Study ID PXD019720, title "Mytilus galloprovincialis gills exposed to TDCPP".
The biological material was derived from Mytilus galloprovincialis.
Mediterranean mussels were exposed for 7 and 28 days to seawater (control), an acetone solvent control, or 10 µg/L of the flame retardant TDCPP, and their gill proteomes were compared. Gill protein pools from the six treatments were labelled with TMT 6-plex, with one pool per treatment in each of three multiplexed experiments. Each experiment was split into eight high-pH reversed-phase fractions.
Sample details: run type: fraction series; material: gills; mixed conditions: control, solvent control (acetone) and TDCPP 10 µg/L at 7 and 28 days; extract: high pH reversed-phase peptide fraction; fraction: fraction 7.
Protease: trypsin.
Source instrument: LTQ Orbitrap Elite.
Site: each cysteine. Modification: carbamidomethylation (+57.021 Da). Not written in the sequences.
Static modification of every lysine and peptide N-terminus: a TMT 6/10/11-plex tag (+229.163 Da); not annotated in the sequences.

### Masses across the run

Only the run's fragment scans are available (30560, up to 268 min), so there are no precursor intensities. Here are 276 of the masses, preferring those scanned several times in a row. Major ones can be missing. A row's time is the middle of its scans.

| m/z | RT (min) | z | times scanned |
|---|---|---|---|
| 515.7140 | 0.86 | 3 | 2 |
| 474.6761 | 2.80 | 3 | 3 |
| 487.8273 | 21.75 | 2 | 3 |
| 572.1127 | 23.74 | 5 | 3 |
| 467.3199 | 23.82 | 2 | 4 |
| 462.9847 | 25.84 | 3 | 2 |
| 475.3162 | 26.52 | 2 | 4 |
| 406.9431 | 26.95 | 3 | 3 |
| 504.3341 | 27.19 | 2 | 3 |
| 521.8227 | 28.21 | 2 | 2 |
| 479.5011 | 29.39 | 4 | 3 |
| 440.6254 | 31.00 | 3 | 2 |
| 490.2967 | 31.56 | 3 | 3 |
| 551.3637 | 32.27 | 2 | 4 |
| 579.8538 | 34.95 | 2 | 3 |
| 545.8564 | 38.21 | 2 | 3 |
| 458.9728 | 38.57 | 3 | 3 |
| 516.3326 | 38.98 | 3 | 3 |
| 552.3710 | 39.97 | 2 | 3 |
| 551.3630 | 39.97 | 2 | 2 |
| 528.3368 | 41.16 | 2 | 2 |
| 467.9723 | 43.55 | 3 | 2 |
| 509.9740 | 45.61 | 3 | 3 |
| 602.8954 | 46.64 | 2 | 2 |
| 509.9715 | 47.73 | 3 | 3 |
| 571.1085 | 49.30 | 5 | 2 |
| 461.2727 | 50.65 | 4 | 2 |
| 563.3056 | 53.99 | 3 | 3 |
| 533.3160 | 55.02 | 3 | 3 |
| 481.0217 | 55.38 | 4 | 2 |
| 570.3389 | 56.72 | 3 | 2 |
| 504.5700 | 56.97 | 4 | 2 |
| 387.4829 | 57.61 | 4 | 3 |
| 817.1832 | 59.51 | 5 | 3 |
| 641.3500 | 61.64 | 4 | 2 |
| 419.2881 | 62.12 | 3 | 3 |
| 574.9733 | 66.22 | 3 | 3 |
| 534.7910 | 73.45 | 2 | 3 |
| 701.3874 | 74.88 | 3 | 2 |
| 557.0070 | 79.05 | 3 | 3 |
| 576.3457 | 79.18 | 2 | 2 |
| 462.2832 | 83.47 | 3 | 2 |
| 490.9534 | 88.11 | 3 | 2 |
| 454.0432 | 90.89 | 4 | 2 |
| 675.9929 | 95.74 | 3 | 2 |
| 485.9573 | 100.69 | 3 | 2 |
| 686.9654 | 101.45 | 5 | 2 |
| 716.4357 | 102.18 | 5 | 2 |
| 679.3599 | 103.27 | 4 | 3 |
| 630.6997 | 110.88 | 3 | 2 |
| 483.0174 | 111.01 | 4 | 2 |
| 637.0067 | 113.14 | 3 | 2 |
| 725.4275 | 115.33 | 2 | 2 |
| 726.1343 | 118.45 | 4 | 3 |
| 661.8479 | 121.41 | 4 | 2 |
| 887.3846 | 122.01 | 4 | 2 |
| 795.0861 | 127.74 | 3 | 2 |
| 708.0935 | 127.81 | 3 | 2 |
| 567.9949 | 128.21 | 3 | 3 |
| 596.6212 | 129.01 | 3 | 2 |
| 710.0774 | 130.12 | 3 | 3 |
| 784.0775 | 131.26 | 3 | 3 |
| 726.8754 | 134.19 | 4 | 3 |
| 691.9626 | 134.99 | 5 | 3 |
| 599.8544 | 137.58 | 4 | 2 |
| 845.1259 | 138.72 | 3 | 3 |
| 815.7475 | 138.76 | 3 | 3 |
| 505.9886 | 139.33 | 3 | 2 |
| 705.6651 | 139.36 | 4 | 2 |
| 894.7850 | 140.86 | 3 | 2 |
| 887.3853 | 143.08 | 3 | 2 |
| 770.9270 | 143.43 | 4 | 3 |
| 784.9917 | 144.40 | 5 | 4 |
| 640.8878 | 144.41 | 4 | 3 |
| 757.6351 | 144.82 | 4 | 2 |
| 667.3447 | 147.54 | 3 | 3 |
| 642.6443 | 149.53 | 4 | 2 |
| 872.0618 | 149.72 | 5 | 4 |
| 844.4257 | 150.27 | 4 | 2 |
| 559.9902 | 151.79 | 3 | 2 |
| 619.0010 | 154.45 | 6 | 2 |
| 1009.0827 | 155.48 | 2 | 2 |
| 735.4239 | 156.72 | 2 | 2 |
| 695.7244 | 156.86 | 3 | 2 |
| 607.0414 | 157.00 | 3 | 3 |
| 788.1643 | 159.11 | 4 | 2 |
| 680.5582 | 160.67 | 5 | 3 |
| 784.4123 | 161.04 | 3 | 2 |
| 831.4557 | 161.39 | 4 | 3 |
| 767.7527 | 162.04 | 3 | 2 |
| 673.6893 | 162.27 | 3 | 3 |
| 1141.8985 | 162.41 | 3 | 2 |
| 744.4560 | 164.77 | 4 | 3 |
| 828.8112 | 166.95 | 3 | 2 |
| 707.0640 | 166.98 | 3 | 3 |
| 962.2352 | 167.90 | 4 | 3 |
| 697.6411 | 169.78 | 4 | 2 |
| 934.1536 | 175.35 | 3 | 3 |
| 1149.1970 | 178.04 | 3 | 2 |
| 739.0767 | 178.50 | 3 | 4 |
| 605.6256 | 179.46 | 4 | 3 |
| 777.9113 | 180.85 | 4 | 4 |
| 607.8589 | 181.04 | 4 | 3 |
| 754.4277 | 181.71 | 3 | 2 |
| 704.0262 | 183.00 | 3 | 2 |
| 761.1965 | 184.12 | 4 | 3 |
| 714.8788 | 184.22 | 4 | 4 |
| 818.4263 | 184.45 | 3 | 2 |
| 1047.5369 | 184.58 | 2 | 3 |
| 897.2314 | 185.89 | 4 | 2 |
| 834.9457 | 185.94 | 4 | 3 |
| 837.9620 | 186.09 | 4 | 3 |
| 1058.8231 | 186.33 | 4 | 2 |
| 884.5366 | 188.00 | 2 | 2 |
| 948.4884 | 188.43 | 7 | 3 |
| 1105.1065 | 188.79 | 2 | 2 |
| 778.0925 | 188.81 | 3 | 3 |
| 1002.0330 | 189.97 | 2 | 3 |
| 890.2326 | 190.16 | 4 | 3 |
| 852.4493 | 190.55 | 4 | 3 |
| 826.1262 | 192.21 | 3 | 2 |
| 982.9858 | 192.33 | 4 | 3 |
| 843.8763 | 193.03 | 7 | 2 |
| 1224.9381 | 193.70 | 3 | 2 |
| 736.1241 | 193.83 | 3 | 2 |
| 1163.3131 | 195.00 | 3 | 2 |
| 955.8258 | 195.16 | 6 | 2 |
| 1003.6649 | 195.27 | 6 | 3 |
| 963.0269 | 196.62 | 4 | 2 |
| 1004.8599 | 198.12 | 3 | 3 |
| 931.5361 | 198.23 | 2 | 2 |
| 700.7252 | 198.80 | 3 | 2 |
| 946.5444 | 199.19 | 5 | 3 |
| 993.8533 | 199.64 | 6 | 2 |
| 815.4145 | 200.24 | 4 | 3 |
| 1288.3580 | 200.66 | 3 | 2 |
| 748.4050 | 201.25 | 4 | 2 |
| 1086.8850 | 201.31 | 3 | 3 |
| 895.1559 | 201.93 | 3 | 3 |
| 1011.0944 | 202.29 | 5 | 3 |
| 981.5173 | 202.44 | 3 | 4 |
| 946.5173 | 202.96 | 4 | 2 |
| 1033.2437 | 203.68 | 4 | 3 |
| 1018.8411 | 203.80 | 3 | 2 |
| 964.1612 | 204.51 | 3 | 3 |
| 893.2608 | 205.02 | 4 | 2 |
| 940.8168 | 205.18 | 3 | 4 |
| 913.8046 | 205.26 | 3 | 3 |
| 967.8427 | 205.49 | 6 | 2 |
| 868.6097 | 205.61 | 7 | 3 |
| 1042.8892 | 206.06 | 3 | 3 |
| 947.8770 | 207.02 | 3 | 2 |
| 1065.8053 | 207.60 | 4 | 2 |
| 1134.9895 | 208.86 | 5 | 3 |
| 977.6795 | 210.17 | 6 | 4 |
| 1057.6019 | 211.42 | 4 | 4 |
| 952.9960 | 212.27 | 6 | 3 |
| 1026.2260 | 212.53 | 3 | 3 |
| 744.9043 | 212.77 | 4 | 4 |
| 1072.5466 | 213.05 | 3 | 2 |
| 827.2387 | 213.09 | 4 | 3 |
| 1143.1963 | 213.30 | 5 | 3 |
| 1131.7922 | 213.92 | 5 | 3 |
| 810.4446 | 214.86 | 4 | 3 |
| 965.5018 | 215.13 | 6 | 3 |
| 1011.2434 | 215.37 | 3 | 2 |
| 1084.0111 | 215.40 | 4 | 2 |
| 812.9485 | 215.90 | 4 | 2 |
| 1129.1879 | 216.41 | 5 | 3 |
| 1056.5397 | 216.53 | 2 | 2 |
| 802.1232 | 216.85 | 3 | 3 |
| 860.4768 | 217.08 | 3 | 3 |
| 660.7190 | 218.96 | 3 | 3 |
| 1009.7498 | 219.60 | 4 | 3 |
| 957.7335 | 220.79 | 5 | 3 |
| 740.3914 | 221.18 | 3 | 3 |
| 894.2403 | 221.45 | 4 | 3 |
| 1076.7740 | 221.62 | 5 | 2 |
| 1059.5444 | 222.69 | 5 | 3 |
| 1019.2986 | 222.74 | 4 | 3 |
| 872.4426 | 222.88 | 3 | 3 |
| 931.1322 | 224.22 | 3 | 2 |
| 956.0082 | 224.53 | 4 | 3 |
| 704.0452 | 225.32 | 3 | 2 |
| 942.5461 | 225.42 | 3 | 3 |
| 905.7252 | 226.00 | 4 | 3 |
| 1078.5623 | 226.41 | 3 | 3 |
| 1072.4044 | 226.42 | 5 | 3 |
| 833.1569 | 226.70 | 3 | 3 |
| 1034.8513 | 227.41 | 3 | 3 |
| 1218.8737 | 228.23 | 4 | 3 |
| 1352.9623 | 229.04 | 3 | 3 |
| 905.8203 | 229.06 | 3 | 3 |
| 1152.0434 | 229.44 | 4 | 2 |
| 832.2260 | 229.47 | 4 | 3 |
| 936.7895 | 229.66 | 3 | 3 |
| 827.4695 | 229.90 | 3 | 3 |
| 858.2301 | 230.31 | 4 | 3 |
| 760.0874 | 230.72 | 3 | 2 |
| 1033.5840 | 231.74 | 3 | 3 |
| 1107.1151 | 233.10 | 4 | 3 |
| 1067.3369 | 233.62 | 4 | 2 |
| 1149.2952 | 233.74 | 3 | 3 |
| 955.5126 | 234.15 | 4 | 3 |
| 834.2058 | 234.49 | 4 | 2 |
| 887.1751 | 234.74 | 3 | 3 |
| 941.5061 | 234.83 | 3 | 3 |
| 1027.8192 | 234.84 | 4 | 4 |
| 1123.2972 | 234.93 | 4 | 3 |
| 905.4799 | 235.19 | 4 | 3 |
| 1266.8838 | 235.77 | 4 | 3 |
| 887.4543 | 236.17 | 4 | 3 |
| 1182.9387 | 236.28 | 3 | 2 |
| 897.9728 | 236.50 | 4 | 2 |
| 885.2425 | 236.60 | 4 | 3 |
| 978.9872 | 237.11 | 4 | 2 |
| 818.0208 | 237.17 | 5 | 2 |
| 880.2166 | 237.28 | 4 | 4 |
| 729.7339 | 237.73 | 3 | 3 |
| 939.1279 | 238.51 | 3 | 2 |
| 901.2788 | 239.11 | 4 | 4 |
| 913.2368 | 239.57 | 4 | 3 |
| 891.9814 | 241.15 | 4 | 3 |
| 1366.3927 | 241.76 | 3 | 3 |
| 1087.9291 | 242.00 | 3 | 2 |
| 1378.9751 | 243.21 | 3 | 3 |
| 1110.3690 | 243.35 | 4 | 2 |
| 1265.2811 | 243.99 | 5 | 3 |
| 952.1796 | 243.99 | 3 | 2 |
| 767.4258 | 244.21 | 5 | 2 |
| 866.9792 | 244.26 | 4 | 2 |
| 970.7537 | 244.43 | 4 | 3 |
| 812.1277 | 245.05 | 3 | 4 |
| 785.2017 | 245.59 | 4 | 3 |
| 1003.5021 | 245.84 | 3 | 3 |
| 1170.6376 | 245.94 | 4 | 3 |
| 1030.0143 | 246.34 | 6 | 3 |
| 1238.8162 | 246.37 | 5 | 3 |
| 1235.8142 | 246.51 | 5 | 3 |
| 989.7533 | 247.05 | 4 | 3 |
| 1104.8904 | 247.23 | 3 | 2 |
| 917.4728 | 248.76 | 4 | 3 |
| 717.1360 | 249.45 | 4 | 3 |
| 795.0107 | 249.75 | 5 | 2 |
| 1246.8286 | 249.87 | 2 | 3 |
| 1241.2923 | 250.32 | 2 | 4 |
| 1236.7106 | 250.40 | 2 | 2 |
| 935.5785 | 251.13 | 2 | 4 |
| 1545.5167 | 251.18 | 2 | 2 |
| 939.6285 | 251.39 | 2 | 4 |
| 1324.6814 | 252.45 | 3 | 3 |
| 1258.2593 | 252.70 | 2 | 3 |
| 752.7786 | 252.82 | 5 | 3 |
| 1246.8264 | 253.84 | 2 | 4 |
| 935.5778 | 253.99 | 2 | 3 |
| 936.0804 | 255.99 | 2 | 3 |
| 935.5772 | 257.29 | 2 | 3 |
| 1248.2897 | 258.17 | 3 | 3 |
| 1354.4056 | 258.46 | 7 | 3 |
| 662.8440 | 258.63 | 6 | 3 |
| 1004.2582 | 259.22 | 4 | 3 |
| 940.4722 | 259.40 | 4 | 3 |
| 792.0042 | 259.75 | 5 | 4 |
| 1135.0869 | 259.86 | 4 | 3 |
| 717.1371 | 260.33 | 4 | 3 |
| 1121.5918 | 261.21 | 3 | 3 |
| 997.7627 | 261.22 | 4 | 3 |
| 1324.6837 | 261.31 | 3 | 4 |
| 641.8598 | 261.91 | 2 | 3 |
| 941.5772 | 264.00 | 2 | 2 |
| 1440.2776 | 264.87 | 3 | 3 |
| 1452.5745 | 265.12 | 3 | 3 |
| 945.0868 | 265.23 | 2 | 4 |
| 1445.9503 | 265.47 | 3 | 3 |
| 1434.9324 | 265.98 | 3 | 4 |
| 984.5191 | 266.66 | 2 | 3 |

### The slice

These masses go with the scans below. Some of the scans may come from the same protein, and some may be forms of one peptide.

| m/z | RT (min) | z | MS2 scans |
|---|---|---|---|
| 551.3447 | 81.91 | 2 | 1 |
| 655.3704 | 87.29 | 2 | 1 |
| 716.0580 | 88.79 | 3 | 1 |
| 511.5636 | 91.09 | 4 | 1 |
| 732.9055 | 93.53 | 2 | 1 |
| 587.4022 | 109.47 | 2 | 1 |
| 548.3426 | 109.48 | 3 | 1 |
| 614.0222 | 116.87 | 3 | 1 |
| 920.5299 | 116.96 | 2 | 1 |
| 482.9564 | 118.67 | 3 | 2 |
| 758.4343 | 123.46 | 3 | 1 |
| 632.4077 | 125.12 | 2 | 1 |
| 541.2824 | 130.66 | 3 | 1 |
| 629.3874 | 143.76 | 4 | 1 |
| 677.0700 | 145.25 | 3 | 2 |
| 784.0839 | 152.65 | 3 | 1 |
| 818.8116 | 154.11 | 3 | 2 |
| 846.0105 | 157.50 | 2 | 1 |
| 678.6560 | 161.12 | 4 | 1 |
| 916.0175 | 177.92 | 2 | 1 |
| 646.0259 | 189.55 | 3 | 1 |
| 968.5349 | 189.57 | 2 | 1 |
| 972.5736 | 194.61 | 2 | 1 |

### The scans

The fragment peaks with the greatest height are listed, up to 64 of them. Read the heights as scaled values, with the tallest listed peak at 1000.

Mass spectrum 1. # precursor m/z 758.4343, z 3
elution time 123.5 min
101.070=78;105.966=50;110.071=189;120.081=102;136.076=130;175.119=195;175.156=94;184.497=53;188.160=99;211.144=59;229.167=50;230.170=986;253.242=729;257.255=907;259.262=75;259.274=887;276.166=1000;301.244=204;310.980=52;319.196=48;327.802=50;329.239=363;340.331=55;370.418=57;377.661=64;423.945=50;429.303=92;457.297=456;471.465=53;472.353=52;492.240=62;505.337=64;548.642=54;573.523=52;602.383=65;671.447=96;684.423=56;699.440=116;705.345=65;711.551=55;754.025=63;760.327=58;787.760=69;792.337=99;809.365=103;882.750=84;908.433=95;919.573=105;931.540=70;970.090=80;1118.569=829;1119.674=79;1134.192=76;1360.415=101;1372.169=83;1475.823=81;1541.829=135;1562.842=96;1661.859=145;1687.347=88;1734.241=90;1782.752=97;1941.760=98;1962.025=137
Ion assignments:
immonium Q 101.070
immonium F 120.081
y1+ 175.119
tag ion 230.170
y2+ 276.166
a1+ 301.244
b1+ 329.239
a2+ 429.303
b2+ 457.297
y4+ 492.240
int(PFK) 602.383
int(PPFK) 699.440
y7-NH3+ 792.337
y7+ 809.365
y8+ 908.433
y10+ 1118.569
y11+ 1475.823
Candidates, best first:
1) VQPPFKPLVTSETDTR (prob. 99%)
From: ATP-binding cassette, subfamily A (ABC1), member 1 (MGAL_10B083528, A0A8B6F162)

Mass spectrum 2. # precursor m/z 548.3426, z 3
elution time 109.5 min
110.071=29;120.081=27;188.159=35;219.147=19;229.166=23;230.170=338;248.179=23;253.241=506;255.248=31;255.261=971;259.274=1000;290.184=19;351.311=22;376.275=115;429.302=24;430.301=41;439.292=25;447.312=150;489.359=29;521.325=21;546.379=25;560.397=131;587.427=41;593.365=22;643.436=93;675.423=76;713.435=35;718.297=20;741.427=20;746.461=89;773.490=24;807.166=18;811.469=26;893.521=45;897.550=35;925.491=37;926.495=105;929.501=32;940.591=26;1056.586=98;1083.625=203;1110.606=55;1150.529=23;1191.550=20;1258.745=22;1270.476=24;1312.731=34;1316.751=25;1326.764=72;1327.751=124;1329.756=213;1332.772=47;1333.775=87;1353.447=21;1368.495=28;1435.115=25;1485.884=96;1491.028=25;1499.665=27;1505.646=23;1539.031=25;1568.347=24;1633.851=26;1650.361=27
Ion assignments:
immonium F 120.081
tag ion 230.170
y1+ 376.275
y2-H2O+ 429.302
y2+ 447.312
y3+ 560.397
b1+ 587.427
y4+ 675.423
y5+ 746.461
y6+ 893.521
b3+ 897.550
y7+ 1056.586
b5+ 1083.625
Candidates, best first:
1) KYFADIAK (prob. 99%)
From: phenylalanine 4-monooxygenase (MGAL_10B034355, A0A8B6G0G5)

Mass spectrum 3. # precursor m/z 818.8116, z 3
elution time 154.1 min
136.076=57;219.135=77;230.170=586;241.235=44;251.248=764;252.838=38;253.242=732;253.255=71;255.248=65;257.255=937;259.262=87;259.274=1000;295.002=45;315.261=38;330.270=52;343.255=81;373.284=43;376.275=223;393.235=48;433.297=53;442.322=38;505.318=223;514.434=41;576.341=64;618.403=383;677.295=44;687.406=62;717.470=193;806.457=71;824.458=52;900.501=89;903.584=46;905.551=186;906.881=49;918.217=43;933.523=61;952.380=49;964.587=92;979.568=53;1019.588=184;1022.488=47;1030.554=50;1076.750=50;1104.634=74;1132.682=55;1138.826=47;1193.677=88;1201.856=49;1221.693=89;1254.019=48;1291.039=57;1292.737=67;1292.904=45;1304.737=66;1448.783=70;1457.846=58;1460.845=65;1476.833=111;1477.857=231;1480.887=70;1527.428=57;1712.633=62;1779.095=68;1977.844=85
Ion assignments:
immonium Y 136.076
tag ion 230.170
y1+ 376.275
b1+ 393.235
y2+ 505.318
y3+ 618.403
y4+ 717.470
y6+ 905.551
b4+ 964.587
y7+ 1019.588
y8+ 1132.682
b6+ 1221.693
Candidates, best first:
1) YVKDWATINSTVLEK (prob. 99%)
From: BTB domain-containing protein (MGAL_10B075018, A0A8B6CHR8)

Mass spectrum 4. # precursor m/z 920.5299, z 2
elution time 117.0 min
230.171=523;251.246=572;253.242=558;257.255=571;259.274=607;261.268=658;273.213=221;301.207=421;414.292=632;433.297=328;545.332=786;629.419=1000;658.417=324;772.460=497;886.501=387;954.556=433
Ion assignments:
tag ion 230.171
a1+ 273.213
b1+ 301.207
b2+ 414.292
y2+ 433.297
b3+ 545.332
y4+ 629.419
b4+ 658.417
b5+ 772.460
b6+ 886.501
y7+ 954.556
Candidates, best first:
1) AIMINNPNNPVGK (prob. 99%)
From: Kynurenine---oxoglutarate transaminase / cysteine-S-conjugate beta-lyase / glutamine (MGAL_10B066677, A0A8B6CIR3)

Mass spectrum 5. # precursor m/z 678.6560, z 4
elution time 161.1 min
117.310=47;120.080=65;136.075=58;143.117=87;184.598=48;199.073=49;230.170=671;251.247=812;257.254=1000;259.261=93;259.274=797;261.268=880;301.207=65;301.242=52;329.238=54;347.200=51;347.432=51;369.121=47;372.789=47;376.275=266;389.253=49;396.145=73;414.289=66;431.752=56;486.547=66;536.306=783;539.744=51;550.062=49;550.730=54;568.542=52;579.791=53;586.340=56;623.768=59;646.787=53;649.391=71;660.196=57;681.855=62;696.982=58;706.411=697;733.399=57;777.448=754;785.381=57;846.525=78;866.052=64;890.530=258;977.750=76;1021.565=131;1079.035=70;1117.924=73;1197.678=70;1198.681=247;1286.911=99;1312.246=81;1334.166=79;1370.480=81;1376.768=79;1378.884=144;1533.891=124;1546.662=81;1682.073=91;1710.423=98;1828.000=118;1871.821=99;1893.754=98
Ion assignments:
immonium F 120.080
tag ion 230.170
a1+ 301.242
b1+ 329.238
y1+ 376.275
y2+ 536.306
y3+ 649.391
y4+ 706.411
y5+ 777.448
y6+ 890.530
y7+ 1021.565
Candidates, best first:
1) VFKKEELEMIAGLCK (prob. 99%)
From: Kynurenine---oxoglutarate transaminase / cysteine-S-conjugate beta-lyase / glutamine (MGAL_10B066677, A0A8B6CIR3)

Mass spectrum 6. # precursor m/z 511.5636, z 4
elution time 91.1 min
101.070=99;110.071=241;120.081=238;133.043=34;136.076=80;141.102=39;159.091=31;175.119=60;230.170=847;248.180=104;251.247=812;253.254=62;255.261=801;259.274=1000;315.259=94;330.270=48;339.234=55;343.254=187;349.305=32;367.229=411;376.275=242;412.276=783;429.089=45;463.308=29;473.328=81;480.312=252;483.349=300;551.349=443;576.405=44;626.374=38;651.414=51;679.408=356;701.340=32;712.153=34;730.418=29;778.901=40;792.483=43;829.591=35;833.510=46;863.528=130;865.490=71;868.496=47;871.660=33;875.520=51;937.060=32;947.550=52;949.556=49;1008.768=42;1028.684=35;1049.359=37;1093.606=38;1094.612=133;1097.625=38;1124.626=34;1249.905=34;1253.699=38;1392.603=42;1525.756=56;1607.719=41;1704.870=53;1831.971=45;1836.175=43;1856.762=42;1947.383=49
Ion assignments:
immonium Q 101.070
immonium H 110.071
immonium F 120.081
tag ion 230.170
a1+ 339.234
b1+ 367.229
y1+ 376.275
b2+ 480.312
b3+ 551.349
y6++ 626.374
a4+ 651.414
b4+ 679.408
Candidates, best first:
1) HLAQIFNEQKK (prob. 99%)
From: Hypoxia up-regulated protein 1 (MGAL_10B092176A, A0A8B6D4X4)

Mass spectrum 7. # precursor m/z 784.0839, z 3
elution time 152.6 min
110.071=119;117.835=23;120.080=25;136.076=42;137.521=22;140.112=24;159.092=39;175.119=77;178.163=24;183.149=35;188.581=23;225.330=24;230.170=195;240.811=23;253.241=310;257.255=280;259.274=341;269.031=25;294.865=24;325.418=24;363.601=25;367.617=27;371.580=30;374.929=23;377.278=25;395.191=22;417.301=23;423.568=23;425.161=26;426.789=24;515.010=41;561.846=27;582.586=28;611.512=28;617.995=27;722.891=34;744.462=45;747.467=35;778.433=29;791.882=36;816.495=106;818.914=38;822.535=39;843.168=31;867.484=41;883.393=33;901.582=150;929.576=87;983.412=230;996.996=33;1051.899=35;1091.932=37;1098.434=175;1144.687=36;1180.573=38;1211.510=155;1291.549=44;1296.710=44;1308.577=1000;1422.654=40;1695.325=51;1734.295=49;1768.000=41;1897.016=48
Ion assignments:
immonium F 120.080
immonium W 159.092
y1+ 175.119
tag ion 230.170
b6-NH3++ 561.846
b3+ 816.495
a4+ 901.582
b4+ 929.576
y7+ 983.412
y8+ 1098.434
y9+ 1211.510
y10-NH3+ 1291.549
y10+ 1308.577
Candidates, best first:
1) KDNLIPIDCFNNSWR (prob. 99%)
From: BTB domain-containing protein (MGAL_10B075018, A0A8B6CHR8)

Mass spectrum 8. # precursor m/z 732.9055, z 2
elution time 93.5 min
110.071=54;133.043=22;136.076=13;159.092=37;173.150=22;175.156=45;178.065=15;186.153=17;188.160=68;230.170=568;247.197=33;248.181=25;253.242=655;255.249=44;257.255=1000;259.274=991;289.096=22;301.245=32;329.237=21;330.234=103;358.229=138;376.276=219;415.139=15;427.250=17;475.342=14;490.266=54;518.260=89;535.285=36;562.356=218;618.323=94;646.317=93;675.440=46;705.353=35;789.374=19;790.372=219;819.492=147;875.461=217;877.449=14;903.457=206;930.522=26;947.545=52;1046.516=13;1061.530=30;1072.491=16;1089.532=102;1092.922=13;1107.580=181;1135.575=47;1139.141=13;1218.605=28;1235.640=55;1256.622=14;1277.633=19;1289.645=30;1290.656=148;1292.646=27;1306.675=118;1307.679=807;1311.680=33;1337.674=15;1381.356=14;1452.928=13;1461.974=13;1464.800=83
Ion assignments:
immonium C(cam) 133.043
immonium W 159.092
tag ion 230.170
a1+ 330.234
b1+ 358.229
y1+ 376.276
a2+ 490.266
b2+ 518.260
y2+ 562.356
a3+ 618.323
b3+ 646.317
y3+ 675.440
b5+ 790.372
y5+ 819.492
a6+ 875.461
b6+ 903.457
y6-NH3+ 930.522
y6+ 947.545
b7+ 1089.532
y7+ 1107.580
precursor+ 1464.800
Candidates, best first:
1) QCQSGLWK (prob. 99%)
From: Fibronectin type-III domain-containing protein (MGAL_10B021011, A0A8B6GZ64)

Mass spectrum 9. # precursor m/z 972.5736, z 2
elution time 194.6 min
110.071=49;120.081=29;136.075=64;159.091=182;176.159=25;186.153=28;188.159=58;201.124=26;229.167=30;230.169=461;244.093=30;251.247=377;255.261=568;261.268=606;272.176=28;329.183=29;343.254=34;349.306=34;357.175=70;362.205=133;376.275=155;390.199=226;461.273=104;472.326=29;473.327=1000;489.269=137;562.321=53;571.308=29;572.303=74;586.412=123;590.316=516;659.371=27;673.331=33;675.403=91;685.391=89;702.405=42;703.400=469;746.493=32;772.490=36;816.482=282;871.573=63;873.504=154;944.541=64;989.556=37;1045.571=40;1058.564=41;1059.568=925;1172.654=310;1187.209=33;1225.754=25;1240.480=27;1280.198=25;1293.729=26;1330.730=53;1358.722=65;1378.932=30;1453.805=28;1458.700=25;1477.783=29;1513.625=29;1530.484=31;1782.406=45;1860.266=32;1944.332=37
Ion assignments:
immonium W 159.091
int(VT) 201.124
tag ion 230.169
int(GAD) 244.093
int(IGAD) 357.175
a1+ 362.205
y1+ 376.275
b1+ 390.199
a2+ 461.273
y2+ 473.327
b2+ 489.269
a3+ 562.321
b3-H2O+ 572.303
y3+ 586.412
b3+ 590.316
a4+ 675.403
b4-H2O+ 685.391
b4+ 703.400
y4+ 772.490
b5+ 816.482
b6+ 873.504
b7+ 944.541
b8+ 1059.568
b9+ 1172.654
a10+ 1330.730
b10+ 1358.722
b11-H2O+ 1453.805
Candidates, best first:
1) CVTIIGADIWIPK (prob. 99%)
From: phenylalanine 4-monooxygenase (MGAL_10B034355, A0A8B6G0G5)

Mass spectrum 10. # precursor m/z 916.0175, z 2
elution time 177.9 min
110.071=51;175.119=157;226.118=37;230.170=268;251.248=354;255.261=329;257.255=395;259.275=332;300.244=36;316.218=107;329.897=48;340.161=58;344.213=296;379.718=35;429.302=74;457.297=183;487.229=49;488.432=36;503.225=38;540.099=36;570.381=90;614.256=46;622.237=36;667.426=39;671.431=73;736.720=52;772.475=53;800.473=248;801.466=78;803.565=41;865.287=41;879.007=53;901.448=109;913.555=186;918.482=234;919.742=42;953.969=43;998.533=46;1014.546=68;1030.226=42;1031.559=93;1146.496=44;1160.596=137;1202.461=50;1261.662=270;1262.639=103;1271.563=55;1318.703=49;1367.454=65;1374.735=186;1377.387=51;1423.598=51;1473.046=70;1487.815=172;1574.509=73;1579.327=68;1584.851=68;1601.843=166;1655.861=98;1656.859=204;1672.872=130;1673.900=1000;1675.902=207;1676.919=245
Ion assignments:
y1+ 175.119
tag ion 230.170
a1+ 316.218
int(PQN) 340.161
b1+ 344.213
a2+ 429.302
b2+ 457.297
int(PQNF) 487.229
b3+ 570.381
b4+ 671.431
a5+ 772.475
b5+ 800.473
y8-NH3+ 901.448
b6+ 913.555
y8+ 918.482
y9-NH3+ 1014.546
y9+ 1031.559
y10+ 1160.596
y11+ 1261.662
y12+ 1374.735
y13+ 1487.815
Candidates, best first:
1) NLLTELPQNFGSLR (prob. 99%)
From: Leucine-rich repeat-containing protein 59 (MGAL_10B014309, A0A8B6ELV7)

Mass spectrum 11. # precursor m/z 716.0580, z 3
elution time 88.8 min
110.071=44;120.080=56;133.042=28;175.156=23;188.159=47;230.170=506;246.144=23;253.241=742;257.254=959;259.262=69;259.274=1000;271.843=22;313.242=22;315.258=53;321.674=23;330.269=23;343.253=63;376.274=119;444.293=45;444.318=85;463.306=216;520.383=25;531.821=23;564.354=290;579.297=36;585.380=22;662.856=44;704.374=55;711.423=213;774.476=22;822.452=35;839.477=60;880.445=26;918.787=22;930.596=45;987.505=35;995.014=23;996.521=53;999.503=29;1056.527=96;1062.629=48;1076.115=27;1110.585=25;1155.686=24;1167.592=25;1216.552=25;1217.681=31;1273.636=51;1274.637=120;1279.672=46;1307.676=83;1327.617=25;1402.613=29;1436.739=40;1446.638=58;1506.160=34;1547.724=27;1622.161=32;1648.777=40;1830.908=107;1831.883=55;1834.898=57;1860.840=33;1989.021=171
Ion assignments:
immonium F 120.080
immonium C(cam) 133.042
tag ion 230.170
a1+ 315.258
b1+ 343.253
y1+ 376.274
y2+ 463.306
y3+ 564.354
y4+ 711.423
y5-NH3+ 822.452
y5+ 839.477
b4+ 930.596
y6+ 999.503
y7+ 1056.527
y8+ 1216.552
b7+ 1307.676
y10+ 1446.638
Candidates, best first:
1) LKTECGCQFTSK (prob. 99%)
From: Cullin 3 (MGAL_10B033230, A0A8B6EPH2)

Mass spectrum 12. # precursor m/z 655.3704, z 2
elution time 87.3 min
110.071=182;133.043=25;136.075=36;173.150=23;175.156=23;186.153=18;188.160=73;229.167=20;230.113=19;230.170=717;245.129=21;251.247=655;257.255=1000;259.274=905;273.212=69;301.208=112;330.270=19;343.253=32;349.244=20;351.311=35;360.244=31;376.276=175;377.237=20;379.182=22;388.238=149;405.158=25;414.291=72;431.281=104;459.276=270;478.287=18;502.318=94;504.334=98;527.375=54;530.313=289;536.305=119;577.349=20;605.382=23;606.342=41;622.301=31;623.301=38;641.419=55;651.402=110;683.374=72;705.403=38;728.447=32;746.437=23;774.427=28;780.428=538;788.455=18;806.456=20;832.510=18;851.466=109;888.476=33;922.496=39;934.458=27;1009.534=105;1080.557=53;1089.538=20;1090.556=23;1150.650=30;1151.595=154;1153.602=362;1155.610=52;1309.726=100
Ion assignments:
immonium C(cam) 133.043
int(SAA) 230.113
tag ion 230.170
a1+ 273.212
b1+ 301.208
a2+ 360.244
y1+ 376.276
b2+ 388.238
int(PFC) 405.158
a3+ 431.281
b3+ 459.276
a4+ 502.318
b4+ 530.313
y2+ 536.305
y3+ 683.374
a6+ 746.437
b6+ 774.427
y4+ 780.428
y5+ 851.466
y6+ 922.496
b7+ 934.458
y7+ 1009.534
precursor+ 1309.726
Candidates, best first:
1) ASAAPFCK (prob. 99%)
From: Aldehyde dehydrogenase domain-containing protein (MGAL_10B010840, A0A8B6FJJ4)

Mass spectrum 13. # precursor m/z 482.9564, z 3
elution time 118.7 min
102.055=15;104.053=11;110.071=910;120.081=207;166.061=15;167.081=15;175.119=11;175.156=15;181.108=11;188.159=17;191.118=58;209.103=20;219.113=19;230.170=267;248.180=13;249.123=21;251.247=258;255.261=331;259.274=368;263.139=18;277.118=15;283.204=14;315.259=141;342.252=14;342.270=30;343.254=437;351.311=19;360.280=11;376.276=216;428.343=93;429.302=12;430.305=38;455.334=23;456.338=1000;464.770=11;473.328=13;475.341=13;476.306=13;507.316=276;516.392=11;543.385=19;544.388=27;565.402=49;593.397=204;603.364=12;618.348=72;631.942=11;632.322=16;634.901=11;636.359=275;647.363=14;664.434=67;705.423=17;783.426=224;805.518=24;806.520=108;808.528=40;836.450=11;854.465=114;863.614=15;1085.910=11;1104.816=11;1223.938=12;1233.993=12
Ion assignments:
immonium E 102.055
immonium M 104.053
immonium H 110.071
immonium F 120.081
int(HA-CO) 181.108
int(AF-CO) 191.118
int(HA) 209.103
int(AF) 219.113
tag ion 230.170
int(FE-CO) 249.123
int(FE) 277.118
a1+ 315.259
b1+ 343.254
y1+ 376.276
a2+ 428.343
b2+ 456.338
y2+ 507.316
a3+ 565.402
b3+ 593.397
y3-H2O+ 618.348
y3+ 636.359
b4+ 664.434
y4+ 783.426
y5-H2O+ 836.450
y5+ 854.465
Candidates, best first:
1) IIHAFEMK (prob. 99%)
From: Uncharacterized protein (MGAL_10B087830, A0A8B6FXD6)

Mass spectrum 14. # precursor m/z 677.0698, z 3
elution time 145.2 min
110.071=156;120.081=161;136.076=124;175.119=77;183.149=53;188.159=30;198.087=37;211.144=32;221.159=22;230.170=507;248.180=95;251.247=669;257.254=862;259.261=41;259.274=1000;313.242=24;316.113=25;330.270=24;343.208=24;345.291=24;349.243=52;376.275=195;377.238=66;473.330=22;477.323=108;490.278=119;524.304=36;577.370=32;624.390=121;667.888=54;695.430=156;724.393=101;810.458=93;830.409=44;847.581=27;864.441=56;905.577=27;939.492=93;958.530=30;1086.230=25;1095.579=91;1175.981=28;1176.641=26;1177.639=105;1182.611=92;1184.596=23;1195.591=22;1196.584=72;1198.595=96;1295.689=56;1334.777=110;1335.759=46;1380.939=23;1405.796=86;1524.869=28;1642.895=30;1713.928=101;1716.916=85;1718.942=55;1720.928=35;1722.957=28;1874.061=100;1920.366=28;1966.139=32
Ion assignments:
immonium F 120.081
tag ion 230.170
int(EDA) 316.113
a1+ 349.243
y1+ 376.275
b1+ 377.238
y2+ 477.323
y3+ 624.390
b8++ 667.888
y4+ 695.430
y5+ 810.458
b3+ 847.581
y6+ 939.492
y8+ 1095.579
y9+ 1182.611
y10+ 1295.689
b8+ 1334.777
b9+ 1405.796
Candidates, best first:
1) FKLSGVEDAFTK (prob. 99%)
From: Hypoxia up-regulated protein 1 (MGAL_10B092176A, A0A8B6D4X4)

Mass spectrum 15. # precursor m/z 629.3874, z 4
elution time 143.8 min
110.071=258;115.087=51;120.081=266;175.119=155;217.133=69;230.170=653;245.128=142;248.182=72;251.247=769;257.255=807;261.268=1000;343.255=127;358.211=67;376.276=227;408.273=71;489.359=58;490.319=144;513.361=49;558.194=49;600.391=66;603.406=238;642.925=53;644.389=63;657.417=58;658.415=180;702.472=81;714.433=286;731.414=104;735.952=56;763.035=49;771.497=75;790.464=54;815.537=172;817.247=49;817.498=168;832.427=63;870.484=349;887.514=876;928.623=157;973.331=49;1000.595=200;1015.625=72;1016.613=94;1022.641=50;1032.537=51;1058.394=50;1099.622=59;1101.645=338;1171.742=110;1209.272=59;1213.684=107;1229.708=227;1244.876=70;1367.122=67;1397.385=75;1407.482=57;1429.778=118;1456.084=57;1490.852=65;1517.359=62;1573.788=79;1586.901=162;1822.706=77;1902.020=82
Ion assignments:
immonium F 120.081
y1+ 175.119
tag ion 230.170
b1+ 343.255
int(LPF) 358.211
b3++ 408.273
y3-NH3+ 644.389
y4+ 790.464
b3+ 815.537
y5-NH3+ 870.484
y5+ 887.514
b4+ 928.623
y6+ 1000.595
y7+ 1101.645
y8+ 1229.708
y11+ 1586.901
Candidates, best first:
1) IKDLPFIQTLPEKER (prob. 99%)
From: Tubulin-specific chaperone cofactor E-like protein (MGAL_10B066642, A0A8B6GJ99)

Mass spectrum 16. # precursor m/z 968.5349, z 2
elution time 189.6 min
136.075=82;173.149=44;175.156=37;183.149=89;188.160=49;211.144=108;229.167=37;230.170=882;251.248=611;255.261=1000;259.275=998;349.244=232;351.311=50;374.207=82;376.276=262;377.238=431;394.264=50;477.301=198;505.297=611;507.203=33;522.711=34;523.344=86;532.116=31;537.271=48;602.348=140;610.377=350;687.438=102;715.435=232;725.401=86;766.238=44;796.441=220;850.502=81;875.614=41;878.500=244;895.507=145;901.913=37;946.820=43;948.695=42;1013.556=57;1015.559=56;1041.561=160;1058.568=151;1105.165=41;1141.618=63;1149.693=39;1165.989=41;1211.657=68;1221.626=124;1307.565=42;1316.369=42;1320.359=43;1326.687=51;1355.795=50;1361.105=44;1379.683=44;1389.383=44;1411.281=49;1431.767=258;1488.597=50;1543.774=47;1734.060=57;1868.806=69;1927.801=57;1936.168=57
Ion assignments:
immonium Y 136.075
int(PI-CO) 183.149
int(PI) 211.144
tag ion 230.170
a1+ 349.244
int(PIY) 374.207
y1+ 376.276
b1+ 377.238
a2+ 477.301
b2+ 505.297
y2+ 523.344
int(PIYY) 537.271
b3+ 602.348
y3+ 610.377
a4+ 687.438
b4+ 715.435
y4+ 725.401
y5+ 796.441
a5+ 850.502
b5+ 878.500
y6+ 895.507
b6+ 1041.561
y7+ 1058.568
b8+ 1211.657
y8+ 1221.626
b9+ 1326.687
y10+ 1431.767
b11-NH3+ 1543.774
Candidates, best first:
1) FQPIYYVADSFK (prob. 99%)
From: phenylalanine 4-monooxygenase (MGAL_10B034355, A0A8B6G0G5)

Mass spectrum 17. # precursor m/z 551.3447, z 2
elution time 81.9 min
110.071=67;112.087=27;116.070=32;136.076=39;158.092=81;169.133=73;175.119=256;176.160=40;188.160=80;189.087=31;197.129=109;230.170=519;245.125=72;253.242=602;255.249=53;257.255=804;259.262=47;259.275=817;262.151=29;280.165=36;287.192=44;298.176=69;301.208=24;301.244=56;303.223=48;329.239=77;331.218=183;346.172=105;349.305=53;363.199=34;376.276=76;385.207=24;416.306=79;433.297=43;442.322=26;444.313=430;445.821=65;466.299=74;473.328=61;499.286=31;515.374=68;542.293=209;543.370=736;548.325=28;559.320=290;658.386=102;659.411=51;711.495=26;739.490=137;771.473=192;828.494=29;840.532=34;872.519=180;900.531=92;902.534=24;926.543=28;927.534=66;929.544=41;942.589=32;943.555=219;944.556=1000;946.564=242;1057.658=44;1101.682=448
Ion assignments:
immonium R-NH3 112.087
y1-NH3+ 158.092
y1+ 175.119
tag ion 230.170
y2-NH3+ 245.125
y2+ 262.151
y5++ 280.165
int(PVT) 298.176
a1+ 303.223
b1+ 331.218
y3-NH3+ 346.172
y3+ 363.199
int(PVTS) 385.207
a2+ 416.306
a3+ 515.374
y5-NH3+ 542.293
b3+ 543.370
y5+ 559.320
y6+ 658.386
a5+ 711.495
b5+ 739.490
y7+ 771.473
b6+ 840.532
precursor+ 1101.682
Candidates, best first:
1) TIVPVTSR (prob. 99%)
From: Integrin alpha 9 (MGAL_10B013679, A0A8B6HJY6)

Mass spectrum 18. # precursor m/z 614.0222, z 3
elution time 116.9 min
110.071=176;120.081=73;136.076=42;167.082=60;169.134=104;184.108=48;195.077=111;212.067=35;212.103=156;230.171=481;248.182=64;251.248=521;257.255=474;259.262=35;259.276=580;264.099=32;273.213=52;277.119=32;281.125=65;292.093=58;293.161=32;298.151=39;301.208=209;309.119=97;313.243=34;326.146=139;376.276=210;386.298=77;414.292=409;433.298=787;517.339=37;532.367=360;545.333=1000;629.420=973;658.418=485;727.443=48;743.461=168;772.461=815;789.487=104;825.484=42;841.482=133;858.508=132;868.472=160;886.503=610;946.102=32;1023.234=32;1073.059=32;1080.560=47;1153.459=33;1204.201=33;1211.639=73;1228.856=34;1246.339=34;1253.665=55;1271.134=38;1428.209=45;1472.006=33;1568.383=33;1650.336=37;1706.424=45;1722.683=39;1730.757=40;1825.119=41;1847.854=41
The same neutral mass as scan 4, at another charge and at about the same time. Recurring here: that scan's b1+, b2+, b3+, b4+, b5+, b6+, y2+ and y4+.
Ion assignments:
int(NP-CO) 184.108
int(NP) 212.103
tag ion 230.171
a1+ 273.213
b1+ 301.208
int(NNP) 326.146
y1+ 376.276
a2+ 386.298
b2+ 414.292
y2+ 433.298
a3+ 517.339
y3+ 532.367
b3+ 545.333
y4+ 629.420
b4+ 658.418
y5+ 743.461
b5+ 772.461
a6+ 858.508
b6+ 886.503
b9+ 1211.639
Candidates, best first:
1) AIMINNPNNPVGK (prob. 99%)
From: Kynurenine---oxoglutarate transaminase / cysteine-S-conjugate beta-lyase / glutamine (MGAL_10B066677, A0A8B6CIR3)

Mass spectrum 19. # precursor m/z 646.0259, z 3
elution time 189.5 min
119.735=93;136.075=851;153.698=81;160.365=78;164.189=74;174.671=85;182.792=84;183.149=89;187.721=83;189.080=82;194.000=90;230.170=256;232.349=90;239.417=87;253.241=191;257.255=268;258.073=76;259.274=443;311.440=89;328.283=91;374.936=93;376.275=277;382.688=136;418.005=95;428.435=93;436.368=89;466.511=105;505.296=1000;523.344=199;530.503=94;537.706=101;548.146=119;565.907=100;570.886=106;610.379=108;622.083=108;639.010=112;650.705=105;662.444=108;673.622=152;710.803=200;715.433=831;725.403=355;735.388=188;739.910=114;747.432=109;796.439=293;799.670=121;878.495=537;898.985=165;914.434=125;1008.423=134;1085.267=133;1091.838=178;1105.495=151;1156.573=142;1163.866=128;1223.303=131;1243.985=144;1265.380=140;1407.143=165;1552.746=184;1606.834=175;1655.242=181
Same neutral mass as scan 16, in a different charge state and at about the same time. Shared peaks include that scan's b2+, b4+, b5+, y1+, y2+, y3+, y4+ and y5+.
Ion assignments:
immonium Y 136.075
tag ion 230.170
y1+ 376.275
b2+ 505.296
y2+ 523.344
y3+ 610.379
b4+ 715.433
y4+ 725.403
y5+ 796.439
b5+ 878.495
Candidates, best first:
1) FQPIYYVADSFK (prob. 99%)
From: phenylalanine 4-monooxygenase (MGAL_10B034355, A0A8B6G0G5)

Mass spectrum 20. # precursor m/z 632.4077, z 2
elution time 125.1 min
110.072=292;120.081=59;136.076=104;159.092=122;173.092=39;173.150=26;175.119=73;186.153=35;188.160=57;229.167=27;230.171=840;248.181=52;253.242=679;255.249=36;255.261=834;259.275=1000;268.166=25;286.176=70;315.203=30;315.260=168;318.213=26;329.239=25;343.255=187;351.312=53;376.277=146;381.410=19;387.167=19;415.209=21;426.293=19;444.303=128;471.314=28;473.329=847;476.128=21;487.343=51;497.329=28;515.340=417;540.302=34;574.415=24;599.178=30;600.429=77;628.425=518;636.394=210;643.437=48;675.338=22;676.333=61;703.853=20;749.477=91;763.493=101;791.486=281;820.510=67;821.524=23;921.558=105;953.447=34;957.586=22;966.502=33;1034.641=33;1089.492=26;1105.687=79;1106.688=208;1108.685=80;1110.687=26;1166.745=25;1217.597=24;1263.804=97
Ion assignments:
immonium Y 136.076
tag ion 230.171
int(TAL-H2O) 268.166
int(TAL) 286.176
a1+ 315.260
b1+ 343.255
y1+ 376.277
b2-H2O+ 426.293
b2+ 444.303
y2+ 473.329
a3+ 487.343
b3-H2O+ 497.329
b3+ 515.340
a4+ 600.429
b4+ 628.425
y3+ 636.394
y4+ 749.477
a5+ 763.493
b5+ 791.486
y5+ 820.510
y6+ 921.558
precursor+ 1263.804
Candidates, best first:
1) LTALYPK (prob. 99%)
From: phenylalanine 4-monooxygenase (MGAL_10B034355, A0A8B6G0G5)

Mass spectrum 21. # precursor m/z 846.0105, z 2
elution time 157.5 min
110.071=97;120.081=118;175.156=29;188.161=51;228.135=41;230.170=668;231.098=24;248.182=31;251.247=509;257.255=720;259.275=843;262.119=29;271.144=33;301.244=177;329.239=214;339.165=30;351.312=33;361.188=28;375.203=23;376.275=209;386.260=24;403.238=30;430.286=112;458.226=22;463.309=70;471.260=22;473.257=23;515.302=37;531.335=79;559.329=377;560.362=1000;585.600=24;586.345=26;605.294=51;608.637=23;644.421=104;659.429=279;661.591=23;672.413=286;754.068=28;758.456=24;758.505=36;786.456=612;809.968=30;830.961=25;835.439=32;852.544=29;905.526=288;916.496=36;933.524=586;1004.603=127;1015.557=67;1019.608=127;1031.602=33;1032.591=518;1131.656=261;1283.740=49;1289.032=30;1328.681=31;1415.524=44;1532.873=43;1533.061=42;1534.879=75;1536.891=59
Ion assignments:
immonium F 120.081
int(LN) 228.135
tag ion 230.170
int(TE) 231.098
int(NF) 262.119
a1+ 301.244
b1+ 329.239
int(NFV) 361.188
int(LNF) 375.203
y1+ 376.275
b2+ 430.286
int(TELN) 458.226
y2+ 463.309
a3+ 531.335
b3+ 559.329
y3+ 560.362
a4+ 644.421
y4+ 659.429
b4+ 672.413
a5+ 758.456
b5+ 786.456
a6+ 905.526
b6-NH3+ 916.496
b6+ 933.524
a7+ 1004.603
b7-NH3+ 1015.557
y7+ 1019.608
b7+ 1032.591
b8+ 1131.656
Candidates, best first:
1) VTELNFVVPSK (prob. 99%)
From: Integrin alpha 9 (MGAL_10B013679, A0A8B6HJY6)

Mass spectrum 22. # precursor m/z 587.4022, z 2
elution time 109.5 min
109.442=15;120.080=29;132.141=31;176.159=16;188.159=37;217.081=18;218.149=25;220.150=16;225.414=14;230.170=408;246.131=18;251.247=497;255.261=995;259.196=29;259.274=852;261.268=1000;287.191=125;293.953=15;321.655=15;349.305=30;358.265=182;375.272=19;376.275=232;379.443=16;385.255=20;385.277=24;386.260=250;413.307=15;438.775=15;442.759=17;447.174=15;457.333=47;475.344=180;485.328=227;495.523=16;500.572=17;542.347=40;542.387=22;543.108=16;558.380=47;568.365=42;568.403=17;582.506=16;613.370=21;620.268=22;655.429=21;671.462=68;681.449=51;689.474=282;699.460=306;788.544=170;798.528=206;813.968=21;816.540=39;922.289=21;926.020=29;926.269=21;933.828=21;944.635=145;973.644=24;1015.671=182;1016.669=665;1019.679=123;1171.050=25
Ion assignments:
tag ion 230.170
a1+ 259.196
b1+ 287.191
a2+ 358.265
y1+ 376.275
b2+ 386.260
a3+ 457.333
y2+ 475.344
b3+ 485.328
b4-H2O+ 568.365
y4-H2O+ 671.462
b5-H2O+ 681.449
y4+ 689.474
b5+ 699.460
y5+ 788.544
b6+ 798.528
Candidates, best first:
1) GVVTLVK (prob. 95%)
From: phenylalanine 4-monooxygenase (MGAL_10B034355, A0A8B6G0G5)

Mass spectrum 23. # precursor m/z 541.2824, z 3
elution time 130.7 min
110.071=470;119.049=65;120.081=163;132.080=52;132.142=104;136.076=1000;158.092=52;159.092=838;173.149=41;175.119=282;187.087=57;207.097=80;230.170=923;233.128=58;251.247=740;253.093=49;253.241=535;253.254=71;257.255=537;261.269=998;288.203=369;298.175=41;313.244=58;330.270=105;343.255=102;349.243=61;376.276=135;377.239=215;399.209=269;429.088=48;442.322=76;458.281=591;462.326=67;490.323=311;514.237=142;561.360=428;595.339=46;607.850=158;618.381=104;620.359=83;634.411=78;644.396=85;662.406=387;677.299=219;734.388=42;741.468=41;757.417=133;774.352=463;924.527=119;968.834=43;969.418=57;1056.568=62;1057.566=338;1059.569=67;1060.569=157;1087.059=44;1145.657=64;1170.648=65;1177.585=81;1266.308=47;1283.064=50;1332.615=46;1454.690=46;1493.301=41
Ion assignments:
immonium H 110.071
immonium F 120.081
immonium Y 136.076
y1-NH3+ 158.092
immonium W 159.092
y1+ 175.119
tag ion 230.170
int(DH) 253.093
a1+ 349.243
b1+ 377.239
y3+ 399.209
a2+ 462.326
b2+ 490.323
y4+ 514.237
b3+ 561.360
a4+ 634.411
b4-H2O+ 644.396
b4+ 662.406
y5+ 677.299
y6+ 774.352
Candidates, best first:
1) FLATWPYDHSR (prob. 99%)
From: protein-tyrosine-phosphatase (MGAL_10B002719, A0A8B6FQF2)

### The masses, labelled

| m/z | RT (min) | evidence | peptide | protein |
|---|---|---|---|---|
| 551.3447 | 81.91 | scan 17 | TIVPVTSR | Integrin alpha 9 (A0A8B6HJY6) |
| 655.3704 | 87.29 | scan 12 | ASAAPFCK | Aldehyde dehydrogenase domain-containing protein (A0A8B6FJJ4) |
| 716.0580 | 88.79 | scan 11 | LKTECGCQFTSK | Cullin 3 (A0A8B6EPH2) |
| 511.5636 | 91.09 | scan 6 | HLAQIFNEQKK | Hypoxia up-regulated protein 1 (A0A8B6D4X4) |
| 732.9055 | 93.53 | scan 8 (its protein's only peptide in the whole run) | QCQSGLWK | Fibronectin type-III domain-containing protein (A0A8B6GZ64) (rests on one peptide) |
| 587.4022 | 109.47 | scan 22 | GVVTLVK | phenylalanine 4-monooxygenase (A0A8B6G0G5) |
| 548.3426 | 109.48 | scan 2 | KYFADIAK | phenylalanine 4-monooxygenase (A0A8B6G0G5) |
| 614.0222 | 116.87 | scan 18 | AIMINNPNNPVGK | Kynurenine---oxoglutarate transaminase / cysteine-S-conjugate beta-lyase / glutamine (A0A8B6CIR3) |
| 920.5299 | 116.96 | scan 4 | AIMINNPNNPVGK | Kynurenine---oxoglutarate transaminase / cysteine-S-conjugate beta-lyase / glutamine (A0A8B6CIR3) |
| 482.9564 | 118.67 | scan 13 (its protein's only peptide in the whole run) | IIHAFEMK | Uncharacterized protein (A0A8B6FXD6) (rests on one peptide) |
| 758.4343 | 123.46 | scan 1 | VQPPFKPLVTSETDTR | ATP-binding cassette, subfamily A (ABC1), member 1 (A0A8B6F162) |
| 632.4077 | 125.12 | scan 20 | LTALYPK | phenylalanine 4-monooxygenase (A0A8B6G0G5) |
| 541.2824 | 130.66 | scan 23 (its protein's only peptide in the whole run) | FLATWPYDHSR | protein-tyrosine-phosphatase (A0A8B6FQF2) (rests on one peptide) |
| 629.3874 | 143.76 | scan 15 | IKDLPFIQTLPEKER | Tubulin-specific chaperone cofactor E-like protein (A0A8B6GJ99) |
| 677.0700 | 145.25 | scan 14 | FKLSGVEDAFTK | Hypoxia up-regulated protein 1 (A0A8B6D4X4) |
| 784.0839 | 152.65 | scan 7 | KDNLIPIDCFNNSWR | BTB domain-containing protein (A0A8B6CHR8) |
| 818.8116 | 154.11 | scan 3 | YVKDWATINSTVLEK | BTB domain-containing protein (A0A8B6CHR8) |
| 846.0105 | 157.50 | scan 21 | VTELNFVVPSK | Integrin alpha 9 (A0A8B6HJY6) |
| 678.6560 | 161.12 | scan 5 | VFKKEELEMIAGLCK | Kynurenine---oxoglutarate transaminase / cysteine-S-conjugate beta-lyase / glutamine (A0A8B6CIR3) |
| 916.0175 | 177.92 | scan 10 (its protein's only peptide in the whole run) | NLLTELPQNFGSLR | Leucine-rich repeat-containing protein 59 (A0A8B6ELV7) (rests on one peptide) |
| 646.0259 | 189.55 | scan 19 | FQPIYYVADSFK | phenylalanine 4-monooxygenase (A0A8B6G0G5) |
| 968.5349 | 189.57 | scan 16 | FQPIYYVADSFK | phenylalanine 4-monooxygenase (A0A8B6G0G5) |
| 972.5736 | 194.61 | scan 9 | CVTIIGADIWIPK | phenylalanine 4-monooxygenase (A0A8B6G0G5) |

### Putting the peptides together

- Scans 2, 9, 16, 19, 20 and 22: 5 peptides of phenylalanine 4-monooxygenase (MGAL_10B034355, A0A8B6G0G5). These scans cover residues 83-95, 131-138, 166-172, 354-365 and 401-407 of its 428 residues.
- Scans 3 and 7: 2 peptides of BTB domain-containing protein (MGAL_10B075018, A0A8B6CHR8). These scans cover residues 194-208 and 240-254 of its 285 residues.
- Scans 4, 5 and 18: 2 peptides of Kynurenine---oxoglutarate transaminase / cysteine-S-conjugate beta-lyase / glutamine (MGAL_10B066677, A0A8B6CIR3). These scans cover residues 253-280 of its 496 residues.
- Scans 6 and 14: 2 peptides of Hypoxia up-regulated protein 1 (MGAL_10B092176A, A0A8B6D4X4). These scans cover residues 275-285 and 510-521 of its 593 residues.
- Scans 17 and 21: 2 peptides of Integrin alpha 9 (MGAL_10B013679, A0A8B6HJY6). These scans cover residues 742-752 and 765-772 of its 968 residues.